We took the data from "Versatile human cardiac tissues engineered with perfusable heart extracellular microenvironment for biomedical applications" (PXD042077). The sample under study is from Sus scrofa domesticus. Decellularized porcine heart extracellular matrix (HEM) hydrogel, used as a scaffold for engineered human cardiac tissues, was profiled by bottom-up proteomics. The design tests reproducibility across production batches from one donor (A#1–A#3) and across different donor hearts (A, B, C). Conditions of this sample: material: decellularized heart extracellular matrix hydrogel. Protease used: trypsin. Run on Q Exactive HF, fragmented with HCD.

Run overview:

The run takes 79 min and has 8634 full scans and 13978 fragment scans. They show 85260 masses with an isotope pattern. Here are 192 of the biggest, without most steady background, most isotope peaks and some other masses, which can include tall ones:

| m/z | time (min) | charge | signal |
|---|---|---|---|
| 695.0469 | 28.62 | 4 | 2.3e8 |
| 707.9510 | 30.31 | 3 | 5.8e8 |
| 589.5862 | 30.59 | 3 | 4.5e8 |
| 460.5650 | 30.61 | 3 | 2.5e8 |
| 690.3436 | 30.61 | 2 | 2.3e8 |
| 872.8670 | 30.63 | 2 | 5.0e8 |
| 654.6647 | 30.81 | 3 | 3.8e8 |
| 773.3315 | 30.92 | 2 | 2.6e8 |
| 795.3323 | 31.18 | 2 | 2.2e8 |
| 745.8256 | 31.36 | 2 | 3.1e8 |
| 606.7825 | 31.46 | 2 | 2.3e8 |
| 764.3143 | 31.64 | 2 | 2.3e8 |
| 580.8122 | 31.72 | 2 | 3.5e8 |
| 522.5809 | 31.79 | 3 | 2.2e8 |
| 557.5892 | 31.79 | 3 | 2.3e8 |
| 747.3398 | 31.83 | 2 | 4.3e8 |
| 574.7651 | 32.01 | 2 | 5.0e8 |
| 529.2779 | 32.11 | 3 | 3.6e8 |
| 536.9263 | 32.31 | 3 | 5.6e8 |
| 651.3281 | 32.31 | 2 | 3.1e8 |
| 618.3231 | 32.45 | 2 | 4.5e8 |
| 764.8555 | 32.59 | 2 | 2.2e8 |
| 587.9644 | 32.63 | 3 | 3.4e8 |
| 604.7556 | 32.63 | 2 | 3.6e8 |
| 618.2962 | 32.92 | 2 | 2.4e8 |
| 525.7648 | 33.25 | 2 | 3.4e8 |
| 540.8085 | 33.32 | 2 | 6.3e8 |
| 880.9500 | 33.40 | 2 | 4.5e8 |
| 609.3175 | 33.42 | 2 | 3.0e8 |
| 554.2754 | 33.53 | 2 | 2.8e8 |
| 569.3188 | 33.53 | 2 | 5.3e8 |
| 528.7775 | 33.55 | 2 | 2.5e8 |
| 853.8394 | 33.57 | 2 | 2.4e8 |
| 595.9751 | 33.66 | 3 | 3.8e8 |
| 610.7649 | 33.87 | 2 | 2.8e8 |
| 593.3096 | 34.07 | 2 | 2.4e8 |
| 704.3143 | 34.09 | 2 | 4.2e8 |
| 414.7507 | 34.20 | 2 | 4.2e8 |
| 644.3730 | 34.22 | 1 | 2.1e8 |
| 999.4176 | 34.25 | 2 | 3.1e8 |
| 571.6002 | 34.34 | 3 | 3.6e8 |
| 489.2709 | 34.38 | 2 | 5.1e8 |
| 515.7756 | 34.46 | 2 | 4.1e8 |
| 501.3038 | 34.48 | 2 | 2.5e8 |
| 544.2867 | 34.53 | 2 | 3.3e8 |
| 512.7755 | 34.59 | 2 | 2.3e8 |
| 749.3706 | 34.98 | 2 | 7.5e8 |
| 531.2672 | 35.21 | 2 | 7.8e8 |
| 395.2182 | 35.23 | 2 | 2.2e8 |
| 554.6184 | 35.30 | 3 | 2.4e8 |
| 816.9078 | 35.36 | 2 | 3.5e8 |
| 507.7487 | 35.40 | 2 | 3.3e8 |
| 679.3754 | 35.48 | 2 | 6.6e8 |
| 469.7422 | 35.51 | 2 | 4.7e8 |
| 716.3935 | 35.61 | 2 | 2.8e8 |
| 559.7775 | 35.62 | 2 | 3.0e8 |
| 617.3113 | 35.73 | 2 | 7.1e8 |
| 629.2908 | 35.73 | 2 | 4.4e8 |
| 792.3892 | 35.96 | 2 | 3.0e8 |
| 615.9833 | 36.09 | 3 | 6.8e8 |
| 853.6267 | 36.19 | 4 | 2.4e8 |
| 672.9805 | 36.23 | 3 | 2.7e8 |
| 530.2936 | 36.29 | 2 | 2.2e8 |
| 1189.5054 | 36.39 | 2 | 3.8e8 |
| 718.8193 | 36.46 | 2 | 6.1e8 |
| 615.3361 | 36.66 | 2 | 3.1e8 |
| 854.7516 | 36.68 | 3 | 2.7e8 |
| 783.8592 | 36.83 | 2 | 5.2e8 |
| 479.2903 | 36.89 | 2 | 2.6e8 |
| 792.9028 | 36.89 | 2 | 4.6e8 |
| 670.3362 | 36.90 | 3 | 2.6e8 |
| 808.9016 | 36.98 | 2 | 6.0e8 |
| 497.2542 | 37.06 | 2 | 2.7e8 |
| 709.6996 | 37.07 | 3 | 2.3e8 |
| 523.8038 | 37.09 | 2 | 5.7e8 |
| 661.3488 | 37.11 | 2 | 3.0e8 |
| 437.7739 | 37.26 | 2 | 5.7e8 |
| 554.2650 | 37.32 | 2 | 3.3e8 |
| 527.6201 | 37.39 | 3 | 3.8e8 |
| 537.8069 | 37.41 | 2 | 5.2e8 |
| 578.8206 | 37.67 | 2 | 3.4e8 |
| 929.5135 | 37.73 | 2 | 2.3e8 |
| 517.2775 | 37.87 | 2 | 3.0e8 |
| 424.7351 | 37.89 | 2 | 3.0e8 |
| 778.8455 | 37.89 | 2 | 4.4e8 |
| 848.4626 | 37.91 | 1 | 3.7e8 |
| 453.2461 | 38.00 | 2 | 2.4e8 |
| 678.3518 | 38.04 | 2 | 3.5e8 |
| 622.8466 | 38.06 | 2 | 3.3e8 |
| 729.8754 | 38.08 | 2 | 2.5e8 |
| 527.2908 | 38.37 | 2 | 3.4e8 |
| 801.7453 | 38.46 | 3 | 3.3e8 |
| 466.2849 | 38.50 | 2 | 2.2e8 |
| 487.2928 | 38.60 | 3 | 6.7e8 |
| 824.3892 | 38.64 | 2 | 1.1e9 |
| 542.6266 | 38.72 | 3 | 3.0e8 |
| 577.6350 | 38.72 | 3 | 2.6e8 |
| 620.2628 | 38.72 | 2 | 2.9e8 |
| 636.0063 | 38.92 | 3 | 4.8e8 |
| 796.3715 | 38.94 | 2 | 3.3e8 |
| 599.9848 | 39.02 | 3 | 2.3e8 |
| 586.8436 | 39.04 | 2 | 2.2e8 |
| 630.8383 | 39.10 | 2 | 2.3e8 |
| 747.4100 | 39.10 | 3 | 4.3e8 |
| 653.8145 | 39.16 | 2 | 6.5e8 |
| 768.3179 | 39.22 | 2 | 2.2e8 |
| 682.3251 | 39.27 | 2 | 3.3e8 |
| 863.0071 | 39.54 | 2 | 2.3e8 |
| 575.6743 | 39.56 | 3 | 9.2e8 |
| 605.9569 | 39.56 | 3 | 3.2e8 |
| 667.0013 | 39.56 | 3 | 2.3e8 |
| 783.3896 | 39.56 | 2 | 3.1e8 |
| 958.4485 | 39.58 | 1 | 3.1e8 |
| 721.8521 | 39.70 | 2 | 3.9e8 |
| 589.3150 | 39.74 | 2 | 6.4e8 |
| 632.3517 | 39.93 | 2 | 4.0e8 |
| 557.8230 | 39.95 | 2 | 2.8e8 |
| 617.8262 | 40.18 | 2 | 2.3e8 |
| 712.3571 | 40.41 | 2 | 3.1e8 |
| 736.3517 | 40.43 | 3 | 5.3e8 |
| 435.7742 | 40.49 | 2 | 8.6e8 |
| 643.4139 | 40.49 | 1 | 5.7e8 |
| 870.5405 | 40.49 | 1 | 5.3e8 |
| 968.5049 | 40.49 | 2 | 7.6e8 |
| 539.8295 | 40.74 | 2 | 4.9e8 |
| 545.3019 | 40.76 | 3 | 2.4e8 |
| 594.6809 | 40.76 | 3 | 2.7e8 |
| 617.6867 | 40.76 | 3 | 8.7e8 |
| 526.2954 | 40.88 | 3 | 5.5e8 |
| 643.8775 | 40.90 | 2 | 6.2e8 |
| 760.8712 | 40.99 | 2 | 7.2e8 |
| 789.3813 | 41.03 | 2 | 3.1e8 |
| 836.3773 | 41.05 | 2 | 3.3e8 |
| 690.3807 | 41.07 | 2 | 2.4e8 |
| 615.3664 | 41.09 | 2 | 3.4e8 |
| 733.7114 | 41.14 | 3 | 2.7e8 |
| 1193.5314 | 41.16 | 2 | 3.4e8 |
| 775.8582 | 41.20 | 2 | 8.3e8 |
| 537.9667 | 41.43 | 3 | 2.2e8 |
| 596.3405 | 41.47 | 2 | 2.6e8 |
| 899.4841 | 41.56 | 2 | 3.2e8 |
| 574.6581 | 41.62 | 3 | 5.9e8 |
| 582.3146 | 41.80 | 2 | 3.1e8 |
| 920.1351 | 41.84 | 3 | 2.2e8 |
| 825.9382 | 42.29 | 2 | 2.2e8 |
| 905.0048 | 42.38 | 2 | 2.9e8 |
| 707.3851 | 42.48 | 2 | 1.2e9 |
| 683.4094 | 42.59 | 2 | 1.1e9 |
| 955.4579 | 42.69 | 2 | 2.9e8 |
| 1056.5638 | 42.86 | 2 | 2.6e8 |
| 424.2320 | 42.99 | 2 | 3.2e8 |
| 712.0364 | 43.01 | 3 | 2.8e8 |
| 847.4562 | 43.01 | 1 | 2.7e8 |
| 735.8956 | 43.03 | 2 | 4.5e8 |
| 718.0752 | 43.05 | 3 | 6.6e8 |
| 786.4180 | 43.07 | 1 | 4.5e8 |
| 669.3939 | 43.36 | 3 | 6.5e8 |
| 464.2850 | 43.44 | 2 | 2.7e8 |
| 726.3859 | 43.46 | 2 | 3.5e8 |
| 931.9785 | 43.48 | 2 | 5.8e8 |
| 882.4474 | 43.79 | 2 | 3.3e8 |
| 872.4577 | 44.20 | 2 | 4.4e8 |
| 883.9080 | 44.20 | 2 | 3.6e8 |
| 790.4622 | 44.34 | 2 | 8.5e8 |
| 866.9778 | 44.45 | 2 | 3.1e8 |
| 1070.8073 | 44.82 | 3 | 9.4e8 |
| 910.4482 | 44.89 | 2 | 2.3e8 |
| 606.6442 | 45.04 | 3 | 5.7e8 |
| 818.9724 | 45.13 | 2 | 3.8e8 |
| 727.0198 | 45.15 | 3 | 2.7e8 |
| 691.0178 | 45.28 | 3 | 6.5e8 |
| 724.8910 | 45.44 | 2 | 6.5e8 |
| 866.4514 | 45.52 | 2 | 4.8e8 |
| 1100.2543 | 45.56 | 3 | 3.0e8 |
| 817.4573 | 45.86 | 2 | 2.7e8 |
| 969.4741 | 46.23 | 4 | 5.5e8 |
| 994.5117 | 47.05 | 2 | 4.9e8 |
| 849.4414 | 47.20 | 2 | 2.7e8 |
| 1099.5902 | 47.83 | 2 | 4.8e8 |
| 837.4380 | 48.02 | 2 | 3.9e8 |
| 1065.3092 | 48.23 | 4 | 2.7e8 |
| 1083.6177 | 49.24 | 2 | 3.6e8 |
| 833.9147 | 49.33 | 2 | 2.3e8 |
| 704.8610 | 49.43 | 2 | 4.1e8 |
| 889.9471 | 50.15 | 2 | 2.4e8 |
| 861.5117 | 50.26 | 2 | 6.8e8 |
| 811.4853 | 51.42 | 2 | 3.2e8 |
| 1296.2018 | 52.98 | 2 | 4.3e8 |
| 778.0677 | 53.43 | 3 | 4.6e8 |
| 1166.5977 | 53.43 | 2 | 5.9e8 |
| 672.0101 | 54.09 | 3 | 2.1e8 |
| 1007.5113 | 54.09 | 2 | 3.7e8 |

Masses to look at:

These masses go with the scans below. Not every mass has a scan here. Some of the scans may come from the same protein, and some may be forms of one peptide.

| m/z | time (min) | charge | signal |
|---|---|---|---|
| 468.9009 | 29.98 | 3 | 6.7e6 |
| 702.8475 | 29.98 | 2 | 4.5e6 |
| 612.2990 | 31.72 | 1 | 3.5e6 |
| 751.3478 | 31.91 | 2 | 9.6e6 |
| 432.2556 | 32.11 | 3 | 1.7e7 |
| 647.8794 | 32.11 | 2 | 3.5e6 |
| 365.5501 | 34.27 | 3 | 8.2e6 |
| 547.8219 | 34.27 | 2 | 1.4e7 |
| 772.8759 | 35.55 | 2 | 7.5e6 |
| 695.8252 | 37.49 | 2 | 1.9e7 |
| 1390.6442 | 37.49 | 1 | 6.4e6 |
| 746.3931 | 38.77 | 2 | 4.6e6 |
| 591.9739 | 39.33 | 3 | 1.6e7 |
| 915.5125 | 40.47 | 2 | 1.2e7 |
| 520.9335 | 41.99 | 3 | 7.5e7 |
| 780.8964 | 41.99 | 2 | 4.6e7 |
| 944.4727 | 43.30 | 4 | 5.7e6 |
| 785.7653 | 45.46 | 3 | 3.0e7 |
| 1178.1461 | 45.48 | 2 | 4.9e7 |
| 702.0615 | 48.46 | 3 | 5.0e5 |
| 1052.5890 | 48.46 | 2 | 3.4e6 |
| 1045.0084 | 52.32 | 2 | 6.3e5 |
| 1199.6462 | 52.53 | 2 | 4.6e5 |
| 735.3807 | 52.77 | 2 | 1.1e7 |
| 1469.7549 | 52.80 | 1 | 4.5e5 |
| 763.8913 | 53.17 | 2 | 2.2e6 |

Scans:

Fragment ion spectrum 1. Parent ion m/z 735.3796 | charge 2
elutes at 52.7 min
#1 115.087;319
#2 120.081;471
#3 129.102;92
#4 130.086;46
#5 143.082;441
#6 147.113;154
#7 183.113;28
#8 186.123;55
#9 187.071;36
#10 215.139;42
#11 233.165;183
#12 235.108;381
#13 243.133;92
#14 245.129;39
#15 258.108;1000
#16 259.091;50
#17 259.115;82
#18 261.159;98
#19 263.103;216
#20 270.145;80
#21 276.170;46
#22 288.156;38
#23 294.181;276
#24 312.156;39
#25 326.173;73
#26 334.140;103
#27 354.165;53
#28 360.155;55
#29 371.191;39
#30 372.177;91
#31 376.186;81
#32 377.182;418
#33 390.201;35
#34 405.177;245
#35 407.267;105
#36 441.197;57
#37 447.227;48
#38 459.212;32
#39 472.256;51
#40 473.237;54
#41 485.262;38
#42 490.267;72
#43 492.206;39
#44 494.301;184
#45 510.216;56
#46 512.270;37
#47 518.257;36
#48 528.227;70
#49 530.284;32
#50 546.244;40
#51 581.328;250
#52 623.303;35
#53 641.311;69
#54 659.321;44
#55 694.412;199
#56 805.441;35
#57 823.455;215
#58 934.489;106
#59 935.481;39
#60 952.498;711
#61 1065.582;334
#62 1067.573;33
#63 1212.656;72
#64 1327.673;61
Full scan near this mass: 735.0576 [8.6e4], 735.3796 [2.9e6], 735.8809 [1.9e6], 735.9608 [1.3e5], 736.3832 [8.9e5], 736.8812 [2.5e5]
Assigned peaks:
147.113	y1
294.181	y2
407.267	y3
494.301	y4
581.328	y5
694.412	y6
823.455	y7
952.498	y8
1065.582	y9
1212.656	y10
1327.673	y11
143.082	b2
258.108	b3
405.177	b4
518.257	b5
129.102	y1-H2O
130.086	y1-NH3
276.170	y2-H2O
805.441	y7-H2O
934.489	y8-H2O
115.087	a2
377.182	a4
490.267	a5
187.071	int AD
215.139	int IE-CO
233.165	int FI-CO
235.108	int DF-CO
243.133	int IE
259.091	int EE
261.159	int FI
263.103	int DF
270.145	int LSS-H2O
288.156	int LSS
334.140	int ADF
354.165	int IEE-H2O
372.177	int IEE
376.186	int DFI
390.201	int FIE
447.227	int ADFI
459.212	int EELS
485.262	int IEEL
120.081	immonium F
Likeliest peptide: AADFIEELSSLFK
Conf.: 0.99
Protein: Myopalladin (MYPN, A0A8D0W447)

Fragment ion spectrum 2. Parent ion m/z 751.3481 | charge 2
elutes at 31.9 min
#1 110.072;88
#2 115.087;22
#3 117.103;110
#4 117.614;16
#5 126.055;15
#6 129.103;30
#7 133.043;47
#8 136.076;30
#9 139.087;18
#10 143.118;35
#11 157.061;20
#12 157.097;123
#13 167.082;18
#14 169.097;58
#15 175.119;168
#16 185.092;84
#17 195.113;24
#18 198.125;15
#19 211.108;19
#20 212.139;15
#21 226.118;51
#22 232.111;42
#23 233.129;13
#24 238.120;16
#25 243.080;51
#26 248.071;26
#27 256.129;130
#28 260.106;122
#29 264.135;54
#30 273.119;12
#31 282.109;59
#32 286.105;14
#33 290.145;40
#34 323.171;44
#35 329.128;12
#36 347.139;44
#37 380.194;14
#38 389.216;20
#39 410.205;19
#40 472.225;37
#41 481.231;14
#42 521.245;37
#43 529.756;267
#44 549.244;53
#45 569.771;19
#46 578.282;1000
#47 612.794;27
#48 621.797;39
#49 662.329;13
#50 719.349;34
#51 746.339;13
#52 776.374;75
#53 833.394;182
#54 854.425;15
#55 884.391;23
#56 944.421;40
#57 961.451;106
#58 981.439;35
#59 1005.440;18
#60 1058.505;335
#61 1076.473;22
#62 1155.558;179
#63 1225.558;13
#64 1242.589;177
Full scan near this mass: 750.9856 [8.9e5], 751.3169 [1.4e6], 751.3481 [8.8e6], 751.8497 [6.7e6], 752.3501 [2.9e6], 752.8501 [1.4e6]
Assigned peaks:
175.119	y1
290.145	y2
389.216	y3
549.244	y4
662.329	y5
719.349	y6
776.374	y7
833.394	y8
961.451	y9
481.231	y9^2
1058.505	y10
529.756	y10^2
1155.558	y11
578.282	y11^2
1242.589	y12
621.797	y12^2
260.106	b2
347.139	b3
273.119	y2-NH3
944.421	y9-NH3
472.225	y9-H2O^2
521.245	y10-NH3^2
569.771	y11-NH3^2
1225.558	y12-NH3
612.794	y12-H2O^2
329.128	b3-H2O
232.111	a2
157.097	int SP-CO
167.082	int SP-H2O
185.092	int SP
195.113	int PP
198.125	int PQ-CO
226.118	int PQ
248.071	int C[Carbamidomethyl]S
323.171	int PPQ
380.194	int PPQG
410.205	int SPPQ
133.043	immonium C(cam)
Likeliest peptide: VC[Carbamidomethyl]SPPQGGGLC[Carbamidomethyl]VDR
Conf.: 0.99
Protein: Keratin-associated protein 10-4-like isoform X6 (A0A480VNW9) (or a close relative)

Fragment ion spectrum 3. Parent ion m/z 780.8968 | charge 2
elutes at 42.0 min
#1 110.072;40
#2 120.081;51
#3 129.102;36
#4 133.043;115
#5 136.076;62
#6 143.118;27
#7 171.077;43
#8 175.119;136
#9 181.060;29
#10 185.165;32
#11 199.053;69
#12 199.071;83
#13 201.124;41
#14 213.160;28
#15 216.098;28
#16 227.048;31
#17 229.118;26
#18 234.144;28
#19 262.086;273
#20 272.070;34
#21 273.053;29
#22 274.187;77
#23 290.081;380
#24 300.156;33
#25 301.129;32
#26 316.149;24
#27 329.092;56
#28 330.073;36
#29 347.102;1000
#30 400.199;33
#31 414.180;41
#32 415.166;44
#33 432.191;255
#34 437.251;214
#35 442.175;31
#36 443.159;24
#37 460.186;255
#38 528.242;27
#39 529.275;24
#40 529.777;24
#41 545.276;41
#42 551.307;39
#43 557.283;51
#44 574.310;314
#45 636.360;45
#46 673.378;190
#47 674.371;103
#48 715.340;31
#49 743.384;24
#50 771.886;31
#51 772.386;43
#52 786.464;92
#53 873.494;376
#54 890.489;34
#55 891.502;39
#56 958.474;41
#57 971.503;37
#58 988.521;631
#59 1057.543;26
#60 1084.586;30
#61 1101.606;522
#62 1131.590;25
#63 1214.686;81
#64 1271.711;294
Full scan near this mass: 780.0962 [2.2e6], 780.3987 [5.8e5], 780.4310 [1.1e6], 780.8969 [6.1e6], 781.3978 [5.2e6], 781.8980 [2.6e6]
Assigned peaks:
175.119	y1
274.187	y2
437.251	y3
574.310	y4
673.378	y5
786.464	y6
873.494	y7
988.521	y8
1101.606	y9
551.307	y9^2
1214.686	y10
1271.711	y11
636.360	y11^2
290.081	b2
347.102	b3
460.186	b4
557.283	y4-NH3
971.503	y8-NH3
1084.586	y9-NH3
272.070	b2-H2O
329.092	b3-H2O
442.175	b4-H2O
133.043	a1
262.086	a2
432.191	a4
771.886	precursor-H2O^2
772.386	precursor-NH3^2
185.165	int LV-CO
201.124	int SL
213.160	int LV
229.118	int ID
300.156	int EGL
301.129	int HY
316.149	int IDS
400.199	int VHY
110.072	immonium H
136.076	immonium Y
Likeliest peptide: C[Carbamidomethyl]EGLIDSLVHYVR
Conf.: 0.99
Protein: Plakophilin-2 (A0A8D1DS23)

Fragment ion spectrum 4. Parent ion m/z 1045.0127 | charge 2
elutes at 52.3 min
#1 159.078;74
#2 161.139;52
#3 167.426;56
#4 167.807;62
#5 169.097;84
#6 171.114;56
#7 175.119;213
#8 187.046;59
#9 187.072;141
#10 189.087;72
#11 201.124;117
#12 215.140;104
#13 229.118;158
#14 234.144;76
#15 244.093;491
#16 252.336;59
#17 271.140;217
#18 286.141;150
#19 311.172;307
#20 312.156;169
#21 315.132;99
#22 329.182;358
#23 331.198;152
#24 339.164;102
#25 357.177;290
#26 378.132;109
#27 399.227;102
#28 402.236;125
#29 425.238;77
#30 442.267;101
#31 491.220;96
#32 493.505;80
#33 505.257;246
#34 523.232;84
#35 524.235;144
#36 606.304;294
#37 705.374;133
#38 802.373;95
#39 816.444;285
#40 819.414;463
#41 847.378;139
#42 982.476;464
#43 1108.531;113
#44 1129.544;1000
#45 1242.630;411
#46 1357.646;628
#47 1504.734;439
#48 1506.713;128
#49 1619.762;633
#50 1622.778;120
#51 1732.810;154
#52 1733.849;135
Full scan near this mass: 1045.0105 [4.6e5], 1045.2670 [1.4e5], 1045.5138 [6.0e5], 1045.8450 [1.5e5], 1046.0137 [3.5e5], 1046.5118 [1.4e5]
Assigned peaks:
175.119	y1
505.257	y4
606.304	y5
705.374	y6
819.414	y7
982.476	y8
1129.544	y9
1242.630	y10
1357.646	y11
1504.734	y12
1619.762	y13
187.072	b2
244.093	b3
357.177	b4
847.378	b8
339.164	b4-H2O
159.078	a2
329.182	a4
171.114	int GL
201.124	int VT
229.118	int LD
286.141	int N[Deamidated]GL
378.132	int DFD
399.227	int N[Deamidated]GLL
Likeliest peptide: AN[Deamidated]GLLDFDIFYNVTGC[Carbamidomethyl]LR
Conf.: 0.95
Protein: Plakophilin-2 (A0A8D1DS23)

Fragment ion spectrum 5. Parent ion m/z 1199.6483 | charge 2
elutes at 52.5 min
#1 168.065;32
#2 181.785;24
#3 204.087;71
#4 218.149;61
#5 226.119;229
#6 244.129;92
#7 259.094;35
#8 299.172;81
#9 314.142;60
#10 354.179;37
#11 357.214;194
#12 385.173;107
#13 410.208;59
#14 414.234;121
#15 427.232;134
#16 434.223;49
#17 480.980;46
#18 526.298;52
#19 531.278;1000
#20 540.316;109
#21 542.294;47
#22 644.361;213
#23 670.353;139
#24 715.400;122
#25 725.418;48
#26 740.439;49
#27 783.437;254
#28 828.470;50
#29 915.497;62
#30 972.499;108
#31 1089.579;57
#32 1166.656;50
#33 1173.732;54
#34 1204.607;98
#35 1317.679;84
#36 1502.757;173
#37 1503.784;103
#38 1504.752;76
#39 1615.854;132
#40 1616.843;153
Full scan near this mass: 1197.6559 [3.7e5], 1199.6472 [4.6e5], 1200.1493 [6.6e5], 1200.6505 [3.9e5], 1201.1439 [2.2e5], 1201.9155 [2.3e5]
Assigned peaks:
218.149	y2
434.223	y4
531.278	y5
644.361	y6
715.400	y7
1089.579	y11
1204.607	y12
1317.679	y13
1502.757	y15
1615.854	y16
244.129	b2
357.214	b3
414.234	b4
542.294	b5
670.353	b6
783.437	b7
226.119	b2-H2O
299.172	int LGQ
385.173	int PSEA
427.232	int LGQQ
Likeliest peptide: [Carbamyl]-TVLGQQILGQLDSSSLALPSEAK
Conf.: 0.90
Protein: Plakophilin-2 (A0A8D1DS23)

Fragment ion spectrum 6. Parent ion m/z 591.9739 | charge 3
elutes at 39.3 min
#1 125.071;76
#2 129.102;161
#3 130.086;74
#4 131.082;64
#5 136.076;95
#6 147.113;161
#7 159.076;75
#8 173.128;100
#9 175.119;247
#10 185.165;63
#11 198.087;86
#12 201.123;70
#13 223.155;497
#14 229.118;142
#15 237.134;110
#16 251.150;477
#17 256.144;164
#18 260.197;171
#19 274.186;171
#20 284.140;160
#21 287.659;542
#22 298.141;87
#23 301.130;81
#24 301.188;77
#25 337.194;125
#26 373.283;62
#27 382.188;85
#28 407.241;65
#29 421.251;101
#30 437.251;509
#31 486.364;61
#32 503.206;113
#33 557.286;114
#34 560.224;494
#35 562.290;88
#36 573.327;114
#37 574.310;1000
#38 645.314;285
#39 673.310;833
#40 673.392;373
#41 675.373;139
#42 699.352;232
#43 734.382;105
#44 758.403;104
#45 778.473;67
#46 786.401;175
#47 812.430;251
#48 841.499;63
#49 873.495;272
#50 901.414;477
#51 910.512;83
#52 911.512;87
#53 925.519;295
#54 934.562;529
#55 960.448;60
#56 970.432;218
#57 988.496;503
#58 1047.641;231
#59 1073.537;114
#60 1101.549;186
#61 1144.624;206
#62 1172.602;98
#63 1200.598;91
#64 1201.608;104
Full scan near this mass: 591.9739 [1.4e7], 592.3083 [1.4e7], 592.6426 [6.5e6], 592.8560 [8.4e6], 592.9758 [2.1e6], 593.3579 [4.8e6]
Against scan 3, this peptide measures about 213.12 Da heavier. Shared peaks include scan 3's y1, y2, y3, y4 and y7. Shifted by that mass: scan 3's b2 to 503.206 (b3 here), b3 to 560.224 (b4 here), b4 to 673.310 (b5 here).
Assigned peaks:
175.119	y1
274.186	y2
437.251	y3
574.310	y4
287.659	y4^2
337.194	y5^2
873.495	y7
503.206	b3
560.224	b4
673.310	b5
786.401	b6
901.414	b7
1101.549	b9
1200.598	b10
557.286	y4-NH3
970.432	b8-H2O
645.314	a5
758.403	a6
1073.537	a9
173.128	int SL-CO
201.123	int SL
229.118	int ID
237.134	int VH
301.130	int HY
136.076	immonium Y
1201.608	b10+i
Likeliest peptide: [Carbamidomethyl]-RC[Carbamidomethyl]EGLIDSLVHYVR
Conf.: 0.75
Other candidates: RC[Carbamidomethyl]E[Carbamidomethyl]GLIDSLVHYVR (prob. 0.15)
The site of the modification is ambiguous.
Protein: Plakophilin-2 (A0A8D1DS23)

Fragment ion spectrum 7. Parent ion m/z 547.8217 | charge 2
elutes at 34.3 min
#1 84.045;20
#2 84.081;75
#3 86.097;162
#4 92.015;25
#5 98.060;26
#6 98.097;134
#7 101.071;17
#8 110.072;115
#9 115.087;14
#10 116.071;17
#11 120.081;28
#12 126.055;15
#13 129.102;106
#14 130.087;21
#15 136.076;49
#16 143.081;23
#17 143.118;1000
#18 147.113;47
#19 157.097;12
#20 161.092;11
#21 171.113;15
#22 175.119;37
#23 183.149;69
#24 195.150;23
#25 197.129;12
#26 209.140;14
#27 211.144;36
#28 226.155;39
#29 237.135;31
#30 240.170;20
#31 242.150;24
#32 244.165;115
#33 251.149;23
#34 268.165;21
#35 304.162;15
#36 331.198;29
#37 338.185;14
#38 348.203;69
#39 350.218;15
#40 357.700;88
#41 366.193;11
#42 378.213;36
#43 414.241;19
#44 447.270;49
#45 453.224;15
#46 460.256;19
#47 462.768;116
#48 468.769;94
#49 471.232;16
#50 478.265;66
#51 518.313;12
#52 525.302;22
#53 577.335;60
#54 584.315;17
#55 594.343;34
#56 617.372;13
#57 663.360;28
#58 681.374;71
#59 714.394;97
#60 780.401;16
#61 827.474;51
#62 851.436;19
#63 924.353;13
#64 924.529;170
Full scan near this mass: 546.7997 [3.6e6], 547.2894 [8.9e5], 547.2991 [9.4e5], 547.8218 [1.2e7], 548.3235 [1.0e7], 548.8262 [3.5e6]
Assigned peaks:
147.113	y1
244.165	y2
331.198	y3
478.265	y4
577.335	y5
714.394	y6
357.700	y6^2
827.474	y7
414.241	y7^2
924.529	y8
462.768	y8^2
171.113	b1
268.165	b2
518.313	b4
617.372	b5
129.102	y1-H2O
130.087	y1-NH3
226.155	y2-H2O
460.256	y4-H2O
143.118	a1
240.170	a2
183.149	int PL-CO
209.140	int HV-CO
211.144	int PL
237.135	int HV
251.149	int LH
348.203	int PLH
350.218	int LHV
447.270	int PLHV
471.232	int HVFS
594.343	int PLHVF
681.374	int PLHVFS
84.081	immonium K-NH3
86.097	immonium L/I
110.072	immonium H
120.081	immonium F
Likeliest peptide: [Carbamidomethyl]-IPLHVFSPK
Conf.: 0.90
Protein: PDZ and LIM domain 5 (PDLIM5, A0A8D1VG76)

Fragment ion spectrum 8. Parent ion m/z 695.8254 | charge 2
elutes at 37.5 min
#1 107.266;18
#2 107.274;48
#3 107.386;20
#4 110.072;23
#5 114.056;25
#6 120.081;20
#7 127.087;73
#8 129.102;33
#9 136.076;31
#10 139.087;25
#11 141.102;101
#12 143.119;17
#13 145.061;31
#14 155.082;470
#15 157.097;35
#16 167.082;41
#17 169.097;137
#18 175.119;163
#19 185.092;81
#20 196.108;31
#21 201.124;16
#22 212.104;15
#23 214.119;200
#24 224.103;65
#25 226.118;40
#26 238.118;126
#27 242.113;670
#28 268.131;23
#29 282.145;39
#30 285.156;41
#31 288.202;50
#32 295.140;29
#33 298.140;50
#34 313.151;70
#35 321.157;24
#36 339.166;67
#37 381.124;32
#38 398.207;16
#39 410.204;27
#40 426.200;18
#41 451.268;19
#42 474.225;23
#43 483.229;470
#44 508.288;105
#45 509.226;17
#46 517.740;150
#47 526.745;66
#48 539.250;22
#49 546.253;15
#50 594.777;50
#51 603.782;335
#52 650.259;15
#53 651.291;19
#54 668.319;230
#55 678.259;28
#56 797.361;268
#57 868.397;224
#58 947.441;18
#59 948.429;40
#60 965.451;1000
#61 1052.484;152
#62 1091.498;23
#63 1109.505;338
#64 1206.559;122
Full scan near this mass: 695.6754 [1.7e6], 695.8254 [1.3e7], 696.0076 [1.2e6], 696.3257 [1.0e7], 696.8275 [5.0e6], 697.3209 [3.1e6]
Assigned peaks:
175.119	y1
288.202	y2
451.268	y3
508.288	y4
668.319	y5
797.361	y6
868.397	y7
965.451	y8
483.229	y8^2
1052.484	y9
526.745	y9^2
1109.505	y10
1206.559	y11
603.782	y11^2
114.056	b1
185.092	b2
282.145	b3
339.166	b4
426.200	b5
651.291	y5-NH3
947.441	y8-H2O
948.429	y8-NH3
474.225	y8-H2O^2
517.740	y9-H2O^2
1091.498	y10-H2O
546.253	y10-H2O^2
594.777	y11-H2O^2
167.082	b2-H2O
321.157	b4-H2O
157.097	a2
127.087	int PG-CO
141.102	int AP-CO
145.061	int GS
155.082	int PG
169.097	int AP
224.103	int PGS-H2O
226.118	int APG
242.113	int PGS
298.140	int PAE
313.151	int APGS
381.124	int C[Carbamidomethyl]GY
410.204	int PGSPA
539.250	int PGSPAE
678.259	int PAEC[Carbamidomethyl]GY
136.076	immonium Y
Likeliest peptide: [Acetyl]-AAPGSPAEC[Carbamidomethyl]GYIR
Conf.: 0.99
Protein: Plakophilin-2 (A0A8D1DS23)

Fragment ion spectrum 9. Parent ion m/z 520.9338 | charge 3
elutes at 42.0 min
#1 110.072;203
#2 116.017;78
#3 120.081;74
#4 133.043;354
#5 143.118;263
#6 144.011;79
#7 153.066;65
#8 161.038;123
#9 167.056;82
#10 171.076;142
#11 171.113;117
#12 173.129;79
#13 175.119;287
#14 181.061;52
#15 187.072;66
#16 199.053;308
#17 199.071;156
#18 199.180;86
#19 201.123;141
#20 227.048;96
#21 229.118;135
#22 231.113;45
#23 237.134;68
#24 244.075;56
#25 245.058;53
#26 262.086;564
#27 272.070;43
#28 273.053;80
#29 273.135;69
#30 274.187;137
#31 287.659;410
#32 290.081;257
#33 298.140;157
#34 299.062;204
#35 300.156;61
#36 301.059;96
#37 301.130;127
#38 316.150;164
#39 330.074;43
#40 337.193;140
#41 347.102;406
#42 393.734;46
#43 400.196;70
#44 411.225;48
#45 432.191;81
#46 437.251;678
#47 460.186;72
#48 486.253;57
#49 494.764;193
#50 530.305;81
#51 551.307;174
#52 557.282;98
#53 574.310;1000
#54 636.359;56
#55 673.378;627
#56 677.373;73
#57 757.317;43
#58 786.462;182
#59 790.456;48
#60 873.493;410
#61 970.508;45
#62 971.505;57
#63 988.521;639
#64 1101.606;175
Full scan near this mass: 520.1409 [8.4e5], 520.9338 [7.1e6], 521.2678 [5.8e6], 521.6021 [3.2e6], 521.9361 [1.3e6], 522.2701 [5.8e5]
The same neutral mass as scan 3, at another charge and at about the same time. The peaks in common include scan 3's y4, y5, y6, y7, y8, y9, y9^2 and y11^2.
Assigned peaks:
175.119	y1
274.187	y2
437.251	y3
574.310	y4
287.659	y4^2
673.378	y5
337.193	y5^2
786.462	y6
393.734	y6^2
873.493	y7
988.521	y8
494.764	y8^2
1101.606	y9
551.307	y9^2
636.359	y11^2
290.081	b2
347.102	b3
460.186	b4
557.282	y4-NH3
970.508	y8-H2O
486.253	y8-NH3^2
272.070	b2-H2O
757.317	b7-H2O
133.043	a1
262.086	a2
432.191	a4
143.118	int GL-CO
171.113	int GL
173.129	int SL-CO
187.072	int EG
201.123	int SL
229.118	int ID
237.134	int VH
273.135	int HY-CO
298.140	int IDS-H2O
300.156	int EGL
301.130	int HY
316.150	int IDS
400.196	int VHY
110.072	immonium H
Likeliest peptide: C[Carbamidomethyl]EGLIDSLVHYVR
Conf.: 0.99
Protein: Plakophilin-2 (A0A8D1DS23)

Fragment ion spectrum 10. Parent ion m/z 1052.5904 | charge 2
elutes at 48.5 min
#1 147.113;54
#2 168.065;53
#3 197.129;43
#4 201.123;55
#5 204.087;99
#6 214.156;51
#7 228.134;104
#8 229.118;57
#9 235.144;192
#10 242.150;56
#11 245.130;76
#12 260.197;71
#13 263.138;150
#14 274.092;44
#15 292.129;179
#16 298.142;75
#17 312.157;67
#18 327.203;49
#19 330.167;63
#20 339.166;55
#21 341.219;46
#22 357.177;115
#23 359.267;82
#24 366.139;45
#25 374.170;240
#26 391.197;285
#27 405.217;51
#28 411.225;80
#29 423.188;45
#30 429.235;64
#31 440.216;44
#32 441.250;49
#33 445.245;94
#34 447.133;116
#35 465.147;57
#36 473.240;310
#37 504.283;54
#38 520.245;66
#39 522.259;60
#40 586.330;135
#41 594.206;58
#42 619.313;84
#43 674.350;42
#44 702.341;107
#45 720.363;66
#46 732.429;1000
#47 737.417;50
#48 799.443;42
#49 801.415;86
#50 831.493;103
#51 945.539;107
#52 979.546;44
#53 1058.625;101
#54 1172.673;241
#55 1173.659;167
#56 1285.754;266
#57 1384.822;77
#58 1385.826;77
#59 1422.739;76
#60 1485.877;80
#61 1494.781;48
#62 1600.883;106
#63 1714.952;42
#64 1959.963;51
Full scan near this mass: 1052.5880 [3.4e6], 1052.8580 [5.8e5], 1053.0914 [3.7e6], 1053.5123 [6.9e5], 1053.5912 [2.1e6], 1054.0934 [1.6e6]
Assigned peaks:
147.113	y1
260.197	y2
359.267	y3
732.429	y6
831.493	y7
945.539	y8
1058.625	y9
1172.673	y10
1285.754	y11
1384.822	y12
1485.877	y13
1600.883	y14
263.138	b2
391.197	b3
504.283	b4
619.313	b5
720.363	b6
245.130	b2-H2O
374.170	b3-NH3
702.341	b6-H2O
801.415	b7-H2O
235.144	a2
197.129	int VP
201.123	int TV
214.156	int QL-CO
228.134	int IN
229.118	int LD
242.150	int QL
292.129	int YQ
312.157	int LDT-H2O
327.203	int VIN
330.167	int LDT
341.219	int INL
357.177	int QLD
405.217	int YQL
429.235	int LDTV
473.240	int VPFE
520.245	int YQLD
1385.826	y12+i
Likeliest peptide: VYQLDTVINLNVPFEVIK
Conf.: 0.99
Protein: GTP:AMP phosphotransferase AK3, mitochondrial (AK3, A0A8D1W4U1)

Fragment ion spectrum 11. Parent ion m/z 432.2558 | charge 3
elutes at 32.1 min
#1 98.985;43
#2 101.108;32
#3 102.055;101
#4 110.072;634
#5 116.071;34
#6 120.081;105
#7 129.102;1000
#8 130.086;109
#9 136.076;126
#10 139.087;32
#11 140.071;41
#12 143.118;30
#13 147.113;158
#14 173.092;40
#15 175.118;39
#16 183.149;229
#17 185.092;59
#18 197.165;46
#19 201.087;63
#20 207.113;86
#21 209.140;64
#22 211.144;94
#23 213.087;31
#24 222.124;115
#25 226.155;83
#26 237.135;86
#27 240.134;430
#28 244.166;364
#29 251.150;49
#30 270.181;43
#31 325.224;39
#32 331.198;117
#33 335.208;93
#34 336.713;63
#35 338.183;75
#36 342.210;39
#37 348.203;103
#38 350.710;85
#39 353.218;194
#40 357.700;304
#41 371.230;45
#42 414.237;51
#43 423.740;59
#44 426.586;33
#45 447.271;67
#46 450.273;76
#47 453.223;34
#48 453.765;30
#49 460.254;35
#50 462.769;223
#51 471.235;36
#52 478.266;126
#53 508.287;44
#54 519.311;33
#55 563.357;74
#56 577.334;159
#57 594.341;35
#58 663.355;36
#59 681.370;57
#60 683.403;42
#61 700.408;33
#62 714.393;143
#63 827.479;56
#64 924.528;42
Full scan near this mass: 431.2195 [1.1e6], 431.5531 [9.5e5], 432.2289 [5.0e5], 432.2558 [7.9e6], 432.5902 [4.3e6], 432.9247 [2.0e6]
Relative to scan 7, the neutral mass is about 200.12 Da heavier. Recurring here: scan 7's y3, y4, y5, y6, y6^2, y7, y8 and y8^2. Shifted by that mass: scan 7's b1 to 371.230 (b3 here).
Assigned peaks:
147.113	y1
244.166	y2
331.198	y3
478.266	y4
577.334	y5
714.393	y6
357.700	y6^2
827.479	y7
924.528	y8
462.769	y8^2
519.311	y9^2
371.230	b3
129.102	y1-H2O
130.086	y1-NH3
226.155	y2-H2O
460.254	y4-H2O
453.765	y8-H2O^2
240.134	b2-H2O
353.218	b3-H2O
450.273	b4-H2O
563.357	b5-H2O
700.408	b6-H2O
350.710	b6-H2O^2
102.055	a1
183.149	int IP-CO
185.092	int SP
209.140	int HV-CO
211.144	int IP
237.135	int HV
251.150	int LH
348.203	int PLH
447.271	int PLHV
471.235	int HVFS
594.341	int PLHVF
681.370	int PLHVFS
101.108	immonium K
110.072	immonium H
120.081	immonium F
Likeliest peptide: EKIPLHVFSPK
Conf.: 0.99
Protein: PDZ and LIM domain 5 (PDLIM5, A0A8D1VG76)

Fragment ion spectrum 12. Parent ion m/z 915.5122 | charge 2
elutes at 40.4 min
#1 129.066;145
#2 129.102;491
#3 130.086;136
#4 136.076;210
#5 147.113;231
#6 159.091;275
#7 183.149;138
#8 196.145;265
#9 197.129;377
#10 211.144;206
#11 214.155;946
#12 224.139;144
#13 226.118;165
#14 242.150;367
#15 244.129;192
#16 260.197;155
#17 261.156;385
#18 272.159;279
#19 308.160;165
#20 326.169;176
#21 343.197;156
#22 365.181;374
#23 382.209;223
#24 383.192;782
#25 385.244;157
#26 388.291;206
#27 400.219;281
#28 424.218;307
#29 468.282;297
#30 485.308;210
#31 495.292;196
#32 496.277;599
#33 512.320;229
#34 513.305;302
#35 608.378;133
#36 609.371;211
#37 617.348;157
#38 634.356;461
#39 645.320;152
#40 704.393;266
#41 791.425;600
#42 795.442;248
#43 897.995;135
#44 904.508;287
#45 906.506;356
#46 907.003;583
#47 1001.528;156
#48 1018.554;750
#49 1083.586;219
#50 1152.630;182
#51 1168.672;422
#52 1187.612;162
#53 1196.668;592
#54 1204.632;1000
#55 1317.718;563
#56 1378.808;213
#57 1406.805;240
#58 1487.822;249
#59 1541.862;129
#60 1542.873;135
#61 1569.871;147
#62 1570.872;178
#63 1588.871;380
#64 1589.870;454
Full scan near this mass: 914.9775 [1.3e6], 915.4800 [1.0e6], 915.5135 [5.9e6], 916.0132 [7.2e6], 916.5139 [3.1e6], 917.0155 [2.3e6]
Assigned peaks:
147.113	y1
260.197	y2
388.291	y3
704.393	y6
791.425	y7
904.508	y8
1018.554	y9
1204.632	y10
1317.718	y11
1487.822	y13
1588.871	y14
242.150	b2
343.197	b3
400.219	b4
513.305	b5
129.102	y1-H2O
130.086	y1-NH3
485.308	y4-H2O
1001.528	y9-NH3
1187.612	y10-NH3
1570.872	y14-H2O
224.139	b2-H2O
326.169	b3-NH3
382.209	b4-H2O
383.192	b4-NH3
495.292	b5-H2O
496.277	b5-NH3
608.378	b6-H2O
795.442	b7-NH3
214.155	a2
906.506	precursor-H2O^2
907.003	precursor-NH3^2
244.129	int DK
272.159	int ITG
385.244	int ITGL
159.091	immonium W
1589.870	y14+i
Likeliest peptide: QITGLLWNLSSNDKLK
Conf.: 0.99
Protein: Plakophilin-2 (A0A8D1DS23)

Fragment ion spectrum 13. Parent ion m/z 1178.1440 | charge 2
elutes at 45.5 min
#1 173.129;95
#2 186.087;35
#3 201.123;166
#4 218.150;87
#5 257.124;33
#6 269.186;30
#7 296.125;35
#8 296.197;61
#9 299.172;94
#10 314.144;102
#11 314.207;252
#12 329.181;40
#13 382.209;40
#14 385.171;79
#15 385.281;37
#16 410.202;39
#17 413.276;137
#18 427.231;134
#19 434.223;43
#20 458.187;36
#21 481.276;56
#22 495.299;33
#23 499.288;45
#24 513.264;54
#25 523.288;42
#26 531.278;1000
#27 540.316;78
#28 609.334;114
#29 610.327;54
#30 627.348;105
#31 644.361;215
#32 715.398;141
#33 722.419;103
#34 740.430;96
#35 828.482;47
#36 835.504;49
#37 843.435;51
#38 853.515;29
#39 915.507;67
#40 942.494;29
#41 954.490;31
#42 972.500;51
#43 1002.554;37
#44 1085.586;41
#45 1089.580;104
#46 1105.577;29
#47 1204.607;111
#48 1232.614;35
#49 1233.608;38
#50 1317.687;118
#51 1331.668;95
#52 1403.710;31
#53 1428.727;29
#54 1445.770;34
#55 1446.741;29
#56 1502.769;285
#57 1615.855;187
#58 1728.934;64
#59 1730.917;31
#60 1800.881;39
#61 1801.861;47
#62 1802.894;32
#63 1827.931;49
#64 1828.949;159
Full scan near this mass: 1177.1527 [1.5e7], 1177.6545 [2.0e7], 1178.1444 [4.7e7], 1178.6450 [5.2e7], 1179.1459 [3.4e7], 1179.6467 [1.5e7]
Compared with scan 5, the neutral mass is about 43.01 Da lighter. Recurring here: scan 5's y5, y6, y7, y11, y12, y13, y15 and y16. Shifted by that mass: scan 5's b2 to 201.123, b3 to 314.207, b5 to 499.288, b6 to 627.348, b7 to 740.430.
Assigned peaks:
218.150	y2
434.223	y4
531.278	y5
644.361	y6
715.398	y7
828.482	y8
915.507	y9
1002.554	y10
1089.580	y11
1204.607	y12
1317.687	y13
1502.769	y15
1615.855	y16
1728.934	y17
201.123	b2
314.207	b3
499.288	b5
627.348	b6
740.430	b7
853.515	b8
329.181	y3-H2O
513.264	y5-H2O
1428.727	y14-NH3
296.197	b3-H2O
481.276	b5-H2O
609.334	b6-H2O
722.419	b7-H2O
835.504	b8-H2O
173.129	a2
186.087	int GQ
257.124	int QQ
299.172	int LGQ
314.144	int GQQ
385.171	int PSEA
427.231	int LGQQ
Likeliest peptide: TVLGQQILGQLDSSSLALPSEAK
Conf.: 0.99
Protein: Plakophilin-2 (A0A8D1DS23)

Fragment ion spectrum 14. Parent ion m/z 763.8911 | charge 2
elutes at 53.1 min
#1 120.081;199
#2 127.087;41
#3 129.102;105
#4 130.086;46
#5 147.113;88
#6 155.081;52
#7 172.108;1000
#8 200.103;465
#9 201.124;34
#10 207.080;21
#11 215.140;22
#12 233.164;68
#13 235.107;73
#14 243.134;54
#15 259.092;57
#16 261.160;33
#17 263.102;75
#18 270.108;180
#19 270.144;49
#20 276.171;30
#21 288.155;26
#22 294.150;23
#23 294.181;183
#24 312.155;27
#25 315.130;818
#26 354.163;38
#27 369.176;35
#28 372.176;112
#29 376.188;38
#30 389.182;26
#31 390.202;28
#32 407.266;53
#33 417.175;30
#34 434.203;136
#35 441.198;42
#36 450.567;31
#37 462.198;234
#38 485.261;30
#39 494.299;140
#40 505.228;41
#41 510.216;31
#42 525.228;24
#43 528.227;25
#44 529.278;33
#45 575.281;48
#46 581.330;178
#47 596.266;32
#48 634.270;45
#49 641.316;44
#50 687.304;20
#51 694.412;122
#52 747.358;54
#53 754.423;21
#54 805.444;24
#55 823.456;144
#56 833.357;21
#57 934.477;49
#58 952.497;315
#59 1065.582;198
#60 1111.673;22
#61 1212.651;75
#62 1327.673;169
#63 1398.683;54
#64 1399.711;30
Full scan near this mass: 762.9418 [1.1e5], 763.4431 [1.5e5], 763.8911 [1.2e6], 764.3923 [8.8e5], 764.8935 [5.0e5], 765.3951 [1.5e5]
Against scan 1, this peptide measures about 57.02 Da heavier. The peaks in common include scan 1's y4, y5, y6, y7, y8, y9, y10 and y11. Moved by the same mass: scan 1's b2 to 200.103, b3 to 315.130, b4 to 462.198, b5 to 575.281.
Assigned peaks:
147.113	y1
294.181	y2
407.266	y3
494.299	y4
581.330	y5
694.412	y6
823.456	y7
952.497	y8
1065.582	y9
1212.651	y10
1327.673	y11
200.103	b2
315.130	b3
462.198	b4
575.281	b5
129.102	y1-H2O
130.086	y1-NH3
276.171	y2-H2O
805.444	y7-H2O
172.108	a2
434.203	a4
201.124	int LS
215.140	int IE-CO
233.164	int FI-CO
235.107	int DF-CO
243.134	int IE
259.092	int EE
261.160	int FI
263.102	int DF
270.144	int LSS-H2O
288.155	int LSS
354.163	int IEE-H2O
372.176	int IEE
376.188	int DFI
390.202	int FIE
485.261	int IEEL
505.228	int DFIE
120.081	immonium F
Likeliest peptide: [Carbamidomethyl]-AADFIEELSSLFK
Conf.: 0.70
Other candidates: other (prob. 0.30)
Protein: Myopalladin (MYPN, A0A8D0W447), if the peptide is right

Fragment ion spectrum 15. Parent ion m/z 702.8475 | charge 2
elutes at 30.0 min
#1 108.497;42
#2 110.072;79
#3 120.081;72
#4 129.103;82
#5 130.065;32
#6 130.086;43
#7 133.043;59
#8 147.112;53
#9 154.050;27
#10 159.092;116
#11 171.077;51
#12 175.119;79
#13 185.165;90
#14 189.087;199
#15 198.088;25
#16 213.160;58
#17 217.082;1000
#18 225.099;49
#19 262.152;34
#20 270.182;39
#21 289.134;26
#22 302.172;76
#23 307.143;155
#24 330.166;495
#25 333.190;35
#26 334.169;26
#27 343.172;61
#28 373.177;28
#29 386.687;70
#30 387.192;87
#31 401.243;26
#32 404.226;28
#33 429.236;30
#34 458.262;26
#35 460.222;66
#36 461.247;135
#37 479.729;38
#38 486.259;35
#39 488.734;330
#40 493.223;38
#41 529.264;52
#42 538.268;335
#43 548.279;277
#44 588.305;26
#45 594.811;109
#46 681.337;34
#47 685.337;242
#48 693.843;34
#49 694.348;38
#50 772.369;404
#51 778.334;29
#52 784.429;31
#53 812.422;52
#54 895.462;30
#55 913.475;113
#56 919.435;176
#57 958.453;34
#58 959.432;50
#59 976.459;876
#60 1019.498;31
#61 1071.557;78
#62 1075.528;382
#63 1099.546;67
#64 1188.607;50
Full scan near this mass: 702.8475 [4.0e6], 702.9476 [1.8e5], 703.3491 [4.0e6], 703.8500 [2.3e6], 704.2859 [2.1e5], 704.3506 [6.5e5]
Assigned peaks:
175.119	y1
262.152	y2
333.190	y3
404.226	y4
461.247	y5
548.279	y6
685.337	y7
343.172	y7^2
772.369	y8
386.687	y8^2
919.435	y9
460.222	y9^2
976.459	y10
488.734	y10^2
1075.528	y11
538.268	y11^2
1188.607	y12
594.811	y12^2
217.082	b2
330.166	b3
429.236	b4
486.259	b5
334.169	y7-H2O^2
958.453	y10-H2O
959.432	y10-NH3
479.729	y10-H2O^2
529.264	y11-H2O^2
189.087	a2
302.172	a3
458.262	a5
693.843	precursor-H2O^2
185.165	int IV-CO
213.160	int IV
225.099	int SH
270.182	int IVG
110.072	immonium H
120.081	immonium F
694.348	precursor-H2O^2+i
Likeliest peptide: SEIVGFSHSGAASR
Conf.: 0.99
Protein: Plakophilin-2 (A0A8D1DS23)

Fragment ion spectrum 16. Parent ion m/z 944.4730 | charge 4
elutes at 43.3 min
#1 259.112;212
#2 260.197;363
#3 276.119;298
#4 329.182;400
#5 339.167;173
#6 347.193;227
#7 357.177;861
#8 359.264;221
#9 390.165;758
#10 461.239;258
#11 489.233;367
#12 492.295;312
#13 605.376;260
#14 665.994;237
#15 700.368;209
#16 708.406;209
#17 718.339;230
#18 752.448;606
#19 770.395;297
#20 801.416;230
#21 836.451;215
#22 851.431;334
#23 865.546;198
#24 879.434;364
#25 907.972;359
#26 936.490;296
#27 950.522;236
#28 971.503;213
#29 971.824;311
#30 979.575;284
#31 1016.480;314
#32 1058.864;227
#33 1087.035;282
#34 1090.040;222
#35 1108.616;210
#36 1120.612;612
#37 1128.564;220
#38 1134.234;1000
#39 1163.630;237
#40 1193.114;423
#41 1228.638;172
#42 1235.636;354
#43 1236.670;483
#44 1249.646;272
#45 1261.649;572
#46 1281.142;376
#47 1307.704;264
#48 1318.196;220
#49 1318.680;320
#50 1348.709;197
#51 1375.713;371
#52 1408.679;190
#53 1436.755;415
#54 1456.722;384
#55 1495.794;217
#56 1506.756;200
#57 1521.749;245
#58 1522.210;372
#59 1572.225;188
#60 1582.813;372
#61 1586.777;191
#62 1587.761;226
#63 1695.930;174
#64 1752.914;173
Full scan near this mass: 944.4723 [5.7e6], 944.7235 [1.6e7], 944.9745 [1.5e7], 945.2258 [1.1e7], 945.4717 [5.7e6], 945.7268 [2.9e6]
Assigned peaks:
260.197	y2
359.264	y3
1163.630	y10
907.972	y16^2
1087.035	y19^2
1193.114	y21^2
1261.649	y22^2
1318.196	y23^2
1456.722	y25^2
971.503	y25^3
1058.864	y27^3
1134.234	y29^3
276.119	b3
1090.040	b19^2
357.177	b4-H2O
329.182	int VTQ
390.165	int PEY
461.239	int YPVT
489.233	int VPEY
Likeliest peptide: TSSVPEYVYNLHLVENDFAGGRYPVTQTYDVLK
Conf.: 0.90
Protein: Plakophilin-2 (A0A8D1DS23)

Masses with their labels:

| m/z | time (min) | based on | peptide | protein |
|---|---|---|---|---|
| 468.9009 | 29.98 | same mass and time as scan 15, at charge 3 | SEIVGFSHSGAASR | Plakophilin-2 (A0A8D1DS23) |
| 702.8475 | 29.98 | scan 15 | SEIVGFSHSGAASR | Plakophilin-2 (A0A8D1DS23) |
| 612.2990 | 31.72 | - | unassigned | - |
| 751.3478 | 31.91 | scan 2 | VC[Carbamidomethyl]SPPQGGGLC[Carbamidomethyl]VDR | Keratin-associated protein 10-4-like isoform X6 (A0A480VNW9) (or a close relative) |
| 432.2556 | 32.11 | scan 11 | EKIPLHVFSPK | PDLIM5 |
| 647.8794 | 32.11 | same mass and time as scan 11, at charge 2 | EKIPLHVFSPK | PDLIM5 |
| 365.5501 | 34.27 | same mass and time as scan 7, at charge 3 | [Carbamidomethyl]-IPLHVFSPK | PDLIM5 |
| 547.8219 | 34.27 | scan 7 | [Carbamidomethyl]-IPLHVFSPK | PDLIM5 |
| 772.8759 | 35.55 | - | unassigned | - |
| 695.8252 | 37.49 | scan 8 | [Acetyl]-AAPGSPAEC[Carbamidomethyl]GYIR | Plakophilin-2 (A0A8D1DS23) |
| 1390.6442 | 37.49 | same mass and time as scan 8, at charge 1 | [Acetyl]-AAPGSPAEC[Carbamidomethyl]GYIR | Plakophilin-2 (A0A8D1DS23) |
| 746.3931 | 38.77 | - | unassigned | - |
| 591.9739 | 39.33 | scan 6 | [Carbamidomethyl]-RC[Carbamidomethyl]EGLIDSLVHYVR (site uncertain) | Plakophilin-2 (A0A8D1DS23) |
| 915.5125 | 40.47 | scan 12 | QITGLLWNLSSNDKLK | Plakophilin-2 (A0A8D1DS23) |
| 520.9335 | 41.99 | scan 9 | C[Carbamidomethyl]EGLIDSLVHYVR | Plakophilin-2 (A0A8D1DS23) |
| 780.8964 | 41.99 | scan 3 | C[Carbamidomethyl]EGLIDSLVHYVR | Plakophilin-2 (A0A8D1DS23) |
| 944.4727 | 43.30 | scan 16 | TSSVPEYVYNLHLVENDFAGGRYPVTQTYDVLK | Plakophilin-2 (A0A8D1DS23) |
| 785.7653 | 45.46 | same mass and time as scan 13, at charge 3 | TVLGQQILGQLDSSSLALPSEAK | Plakophilin-2 (A0A8D1DS23) |
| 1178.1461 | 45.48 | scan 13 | TVLGQQILGQLDSSSLALPSEAK | Plakophilin-2 (A0A8D1DS23) |
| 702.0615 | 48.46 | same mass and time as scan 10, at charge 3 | VYQLDTVINLNVPFEVIK | AK3 |
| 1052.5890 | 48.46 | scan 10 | VYQLDTVINLNVPFEVIK | AK3 |
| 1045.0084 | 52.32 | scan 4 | AN[Deamidated]GLLDFDIFYNVTGC[Carbamidomethyl]LR | Plakophilin-2 (A0A8D1DS23) |
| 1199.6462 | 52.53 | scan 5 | [Carbamyl]-TVLGQQILGQLDSSSLALPSEAK | Plakophilin-2 (A0A8D1DS23) |
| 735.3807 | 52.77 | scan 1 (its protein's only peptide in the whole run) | AADFIEELSSLFK | MYPN (rests on one peptide) |
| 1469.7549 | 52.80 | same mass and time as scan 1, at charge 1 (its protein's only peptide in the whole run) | AADFIEELSSLFK | MYPN (rests on one peptide) |
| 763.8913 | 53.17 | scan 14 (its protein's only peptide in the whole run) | [Carbamidomethyl]-AADFIEELSSLFK (uncertain) | MYPN, if the peptide is right (rests on one peptide) |

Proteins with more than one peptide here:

- Scans 3, 4, 5, 6, 8, 9, 12, 13, 15 and 16: 8 peptides of Plakophilin-2 (A0A8D1DS23). These scans cover residues 2-37, 80-112, 197-210, 452-467, 497-514 and 529-542 of its 831 residues.
- Scans 7 and 11: 2 peptides of PDZ and LIM domain 5 (PDLIM5, A0A8D1VG76). These scans cover residues 206-216 of its 235 residues.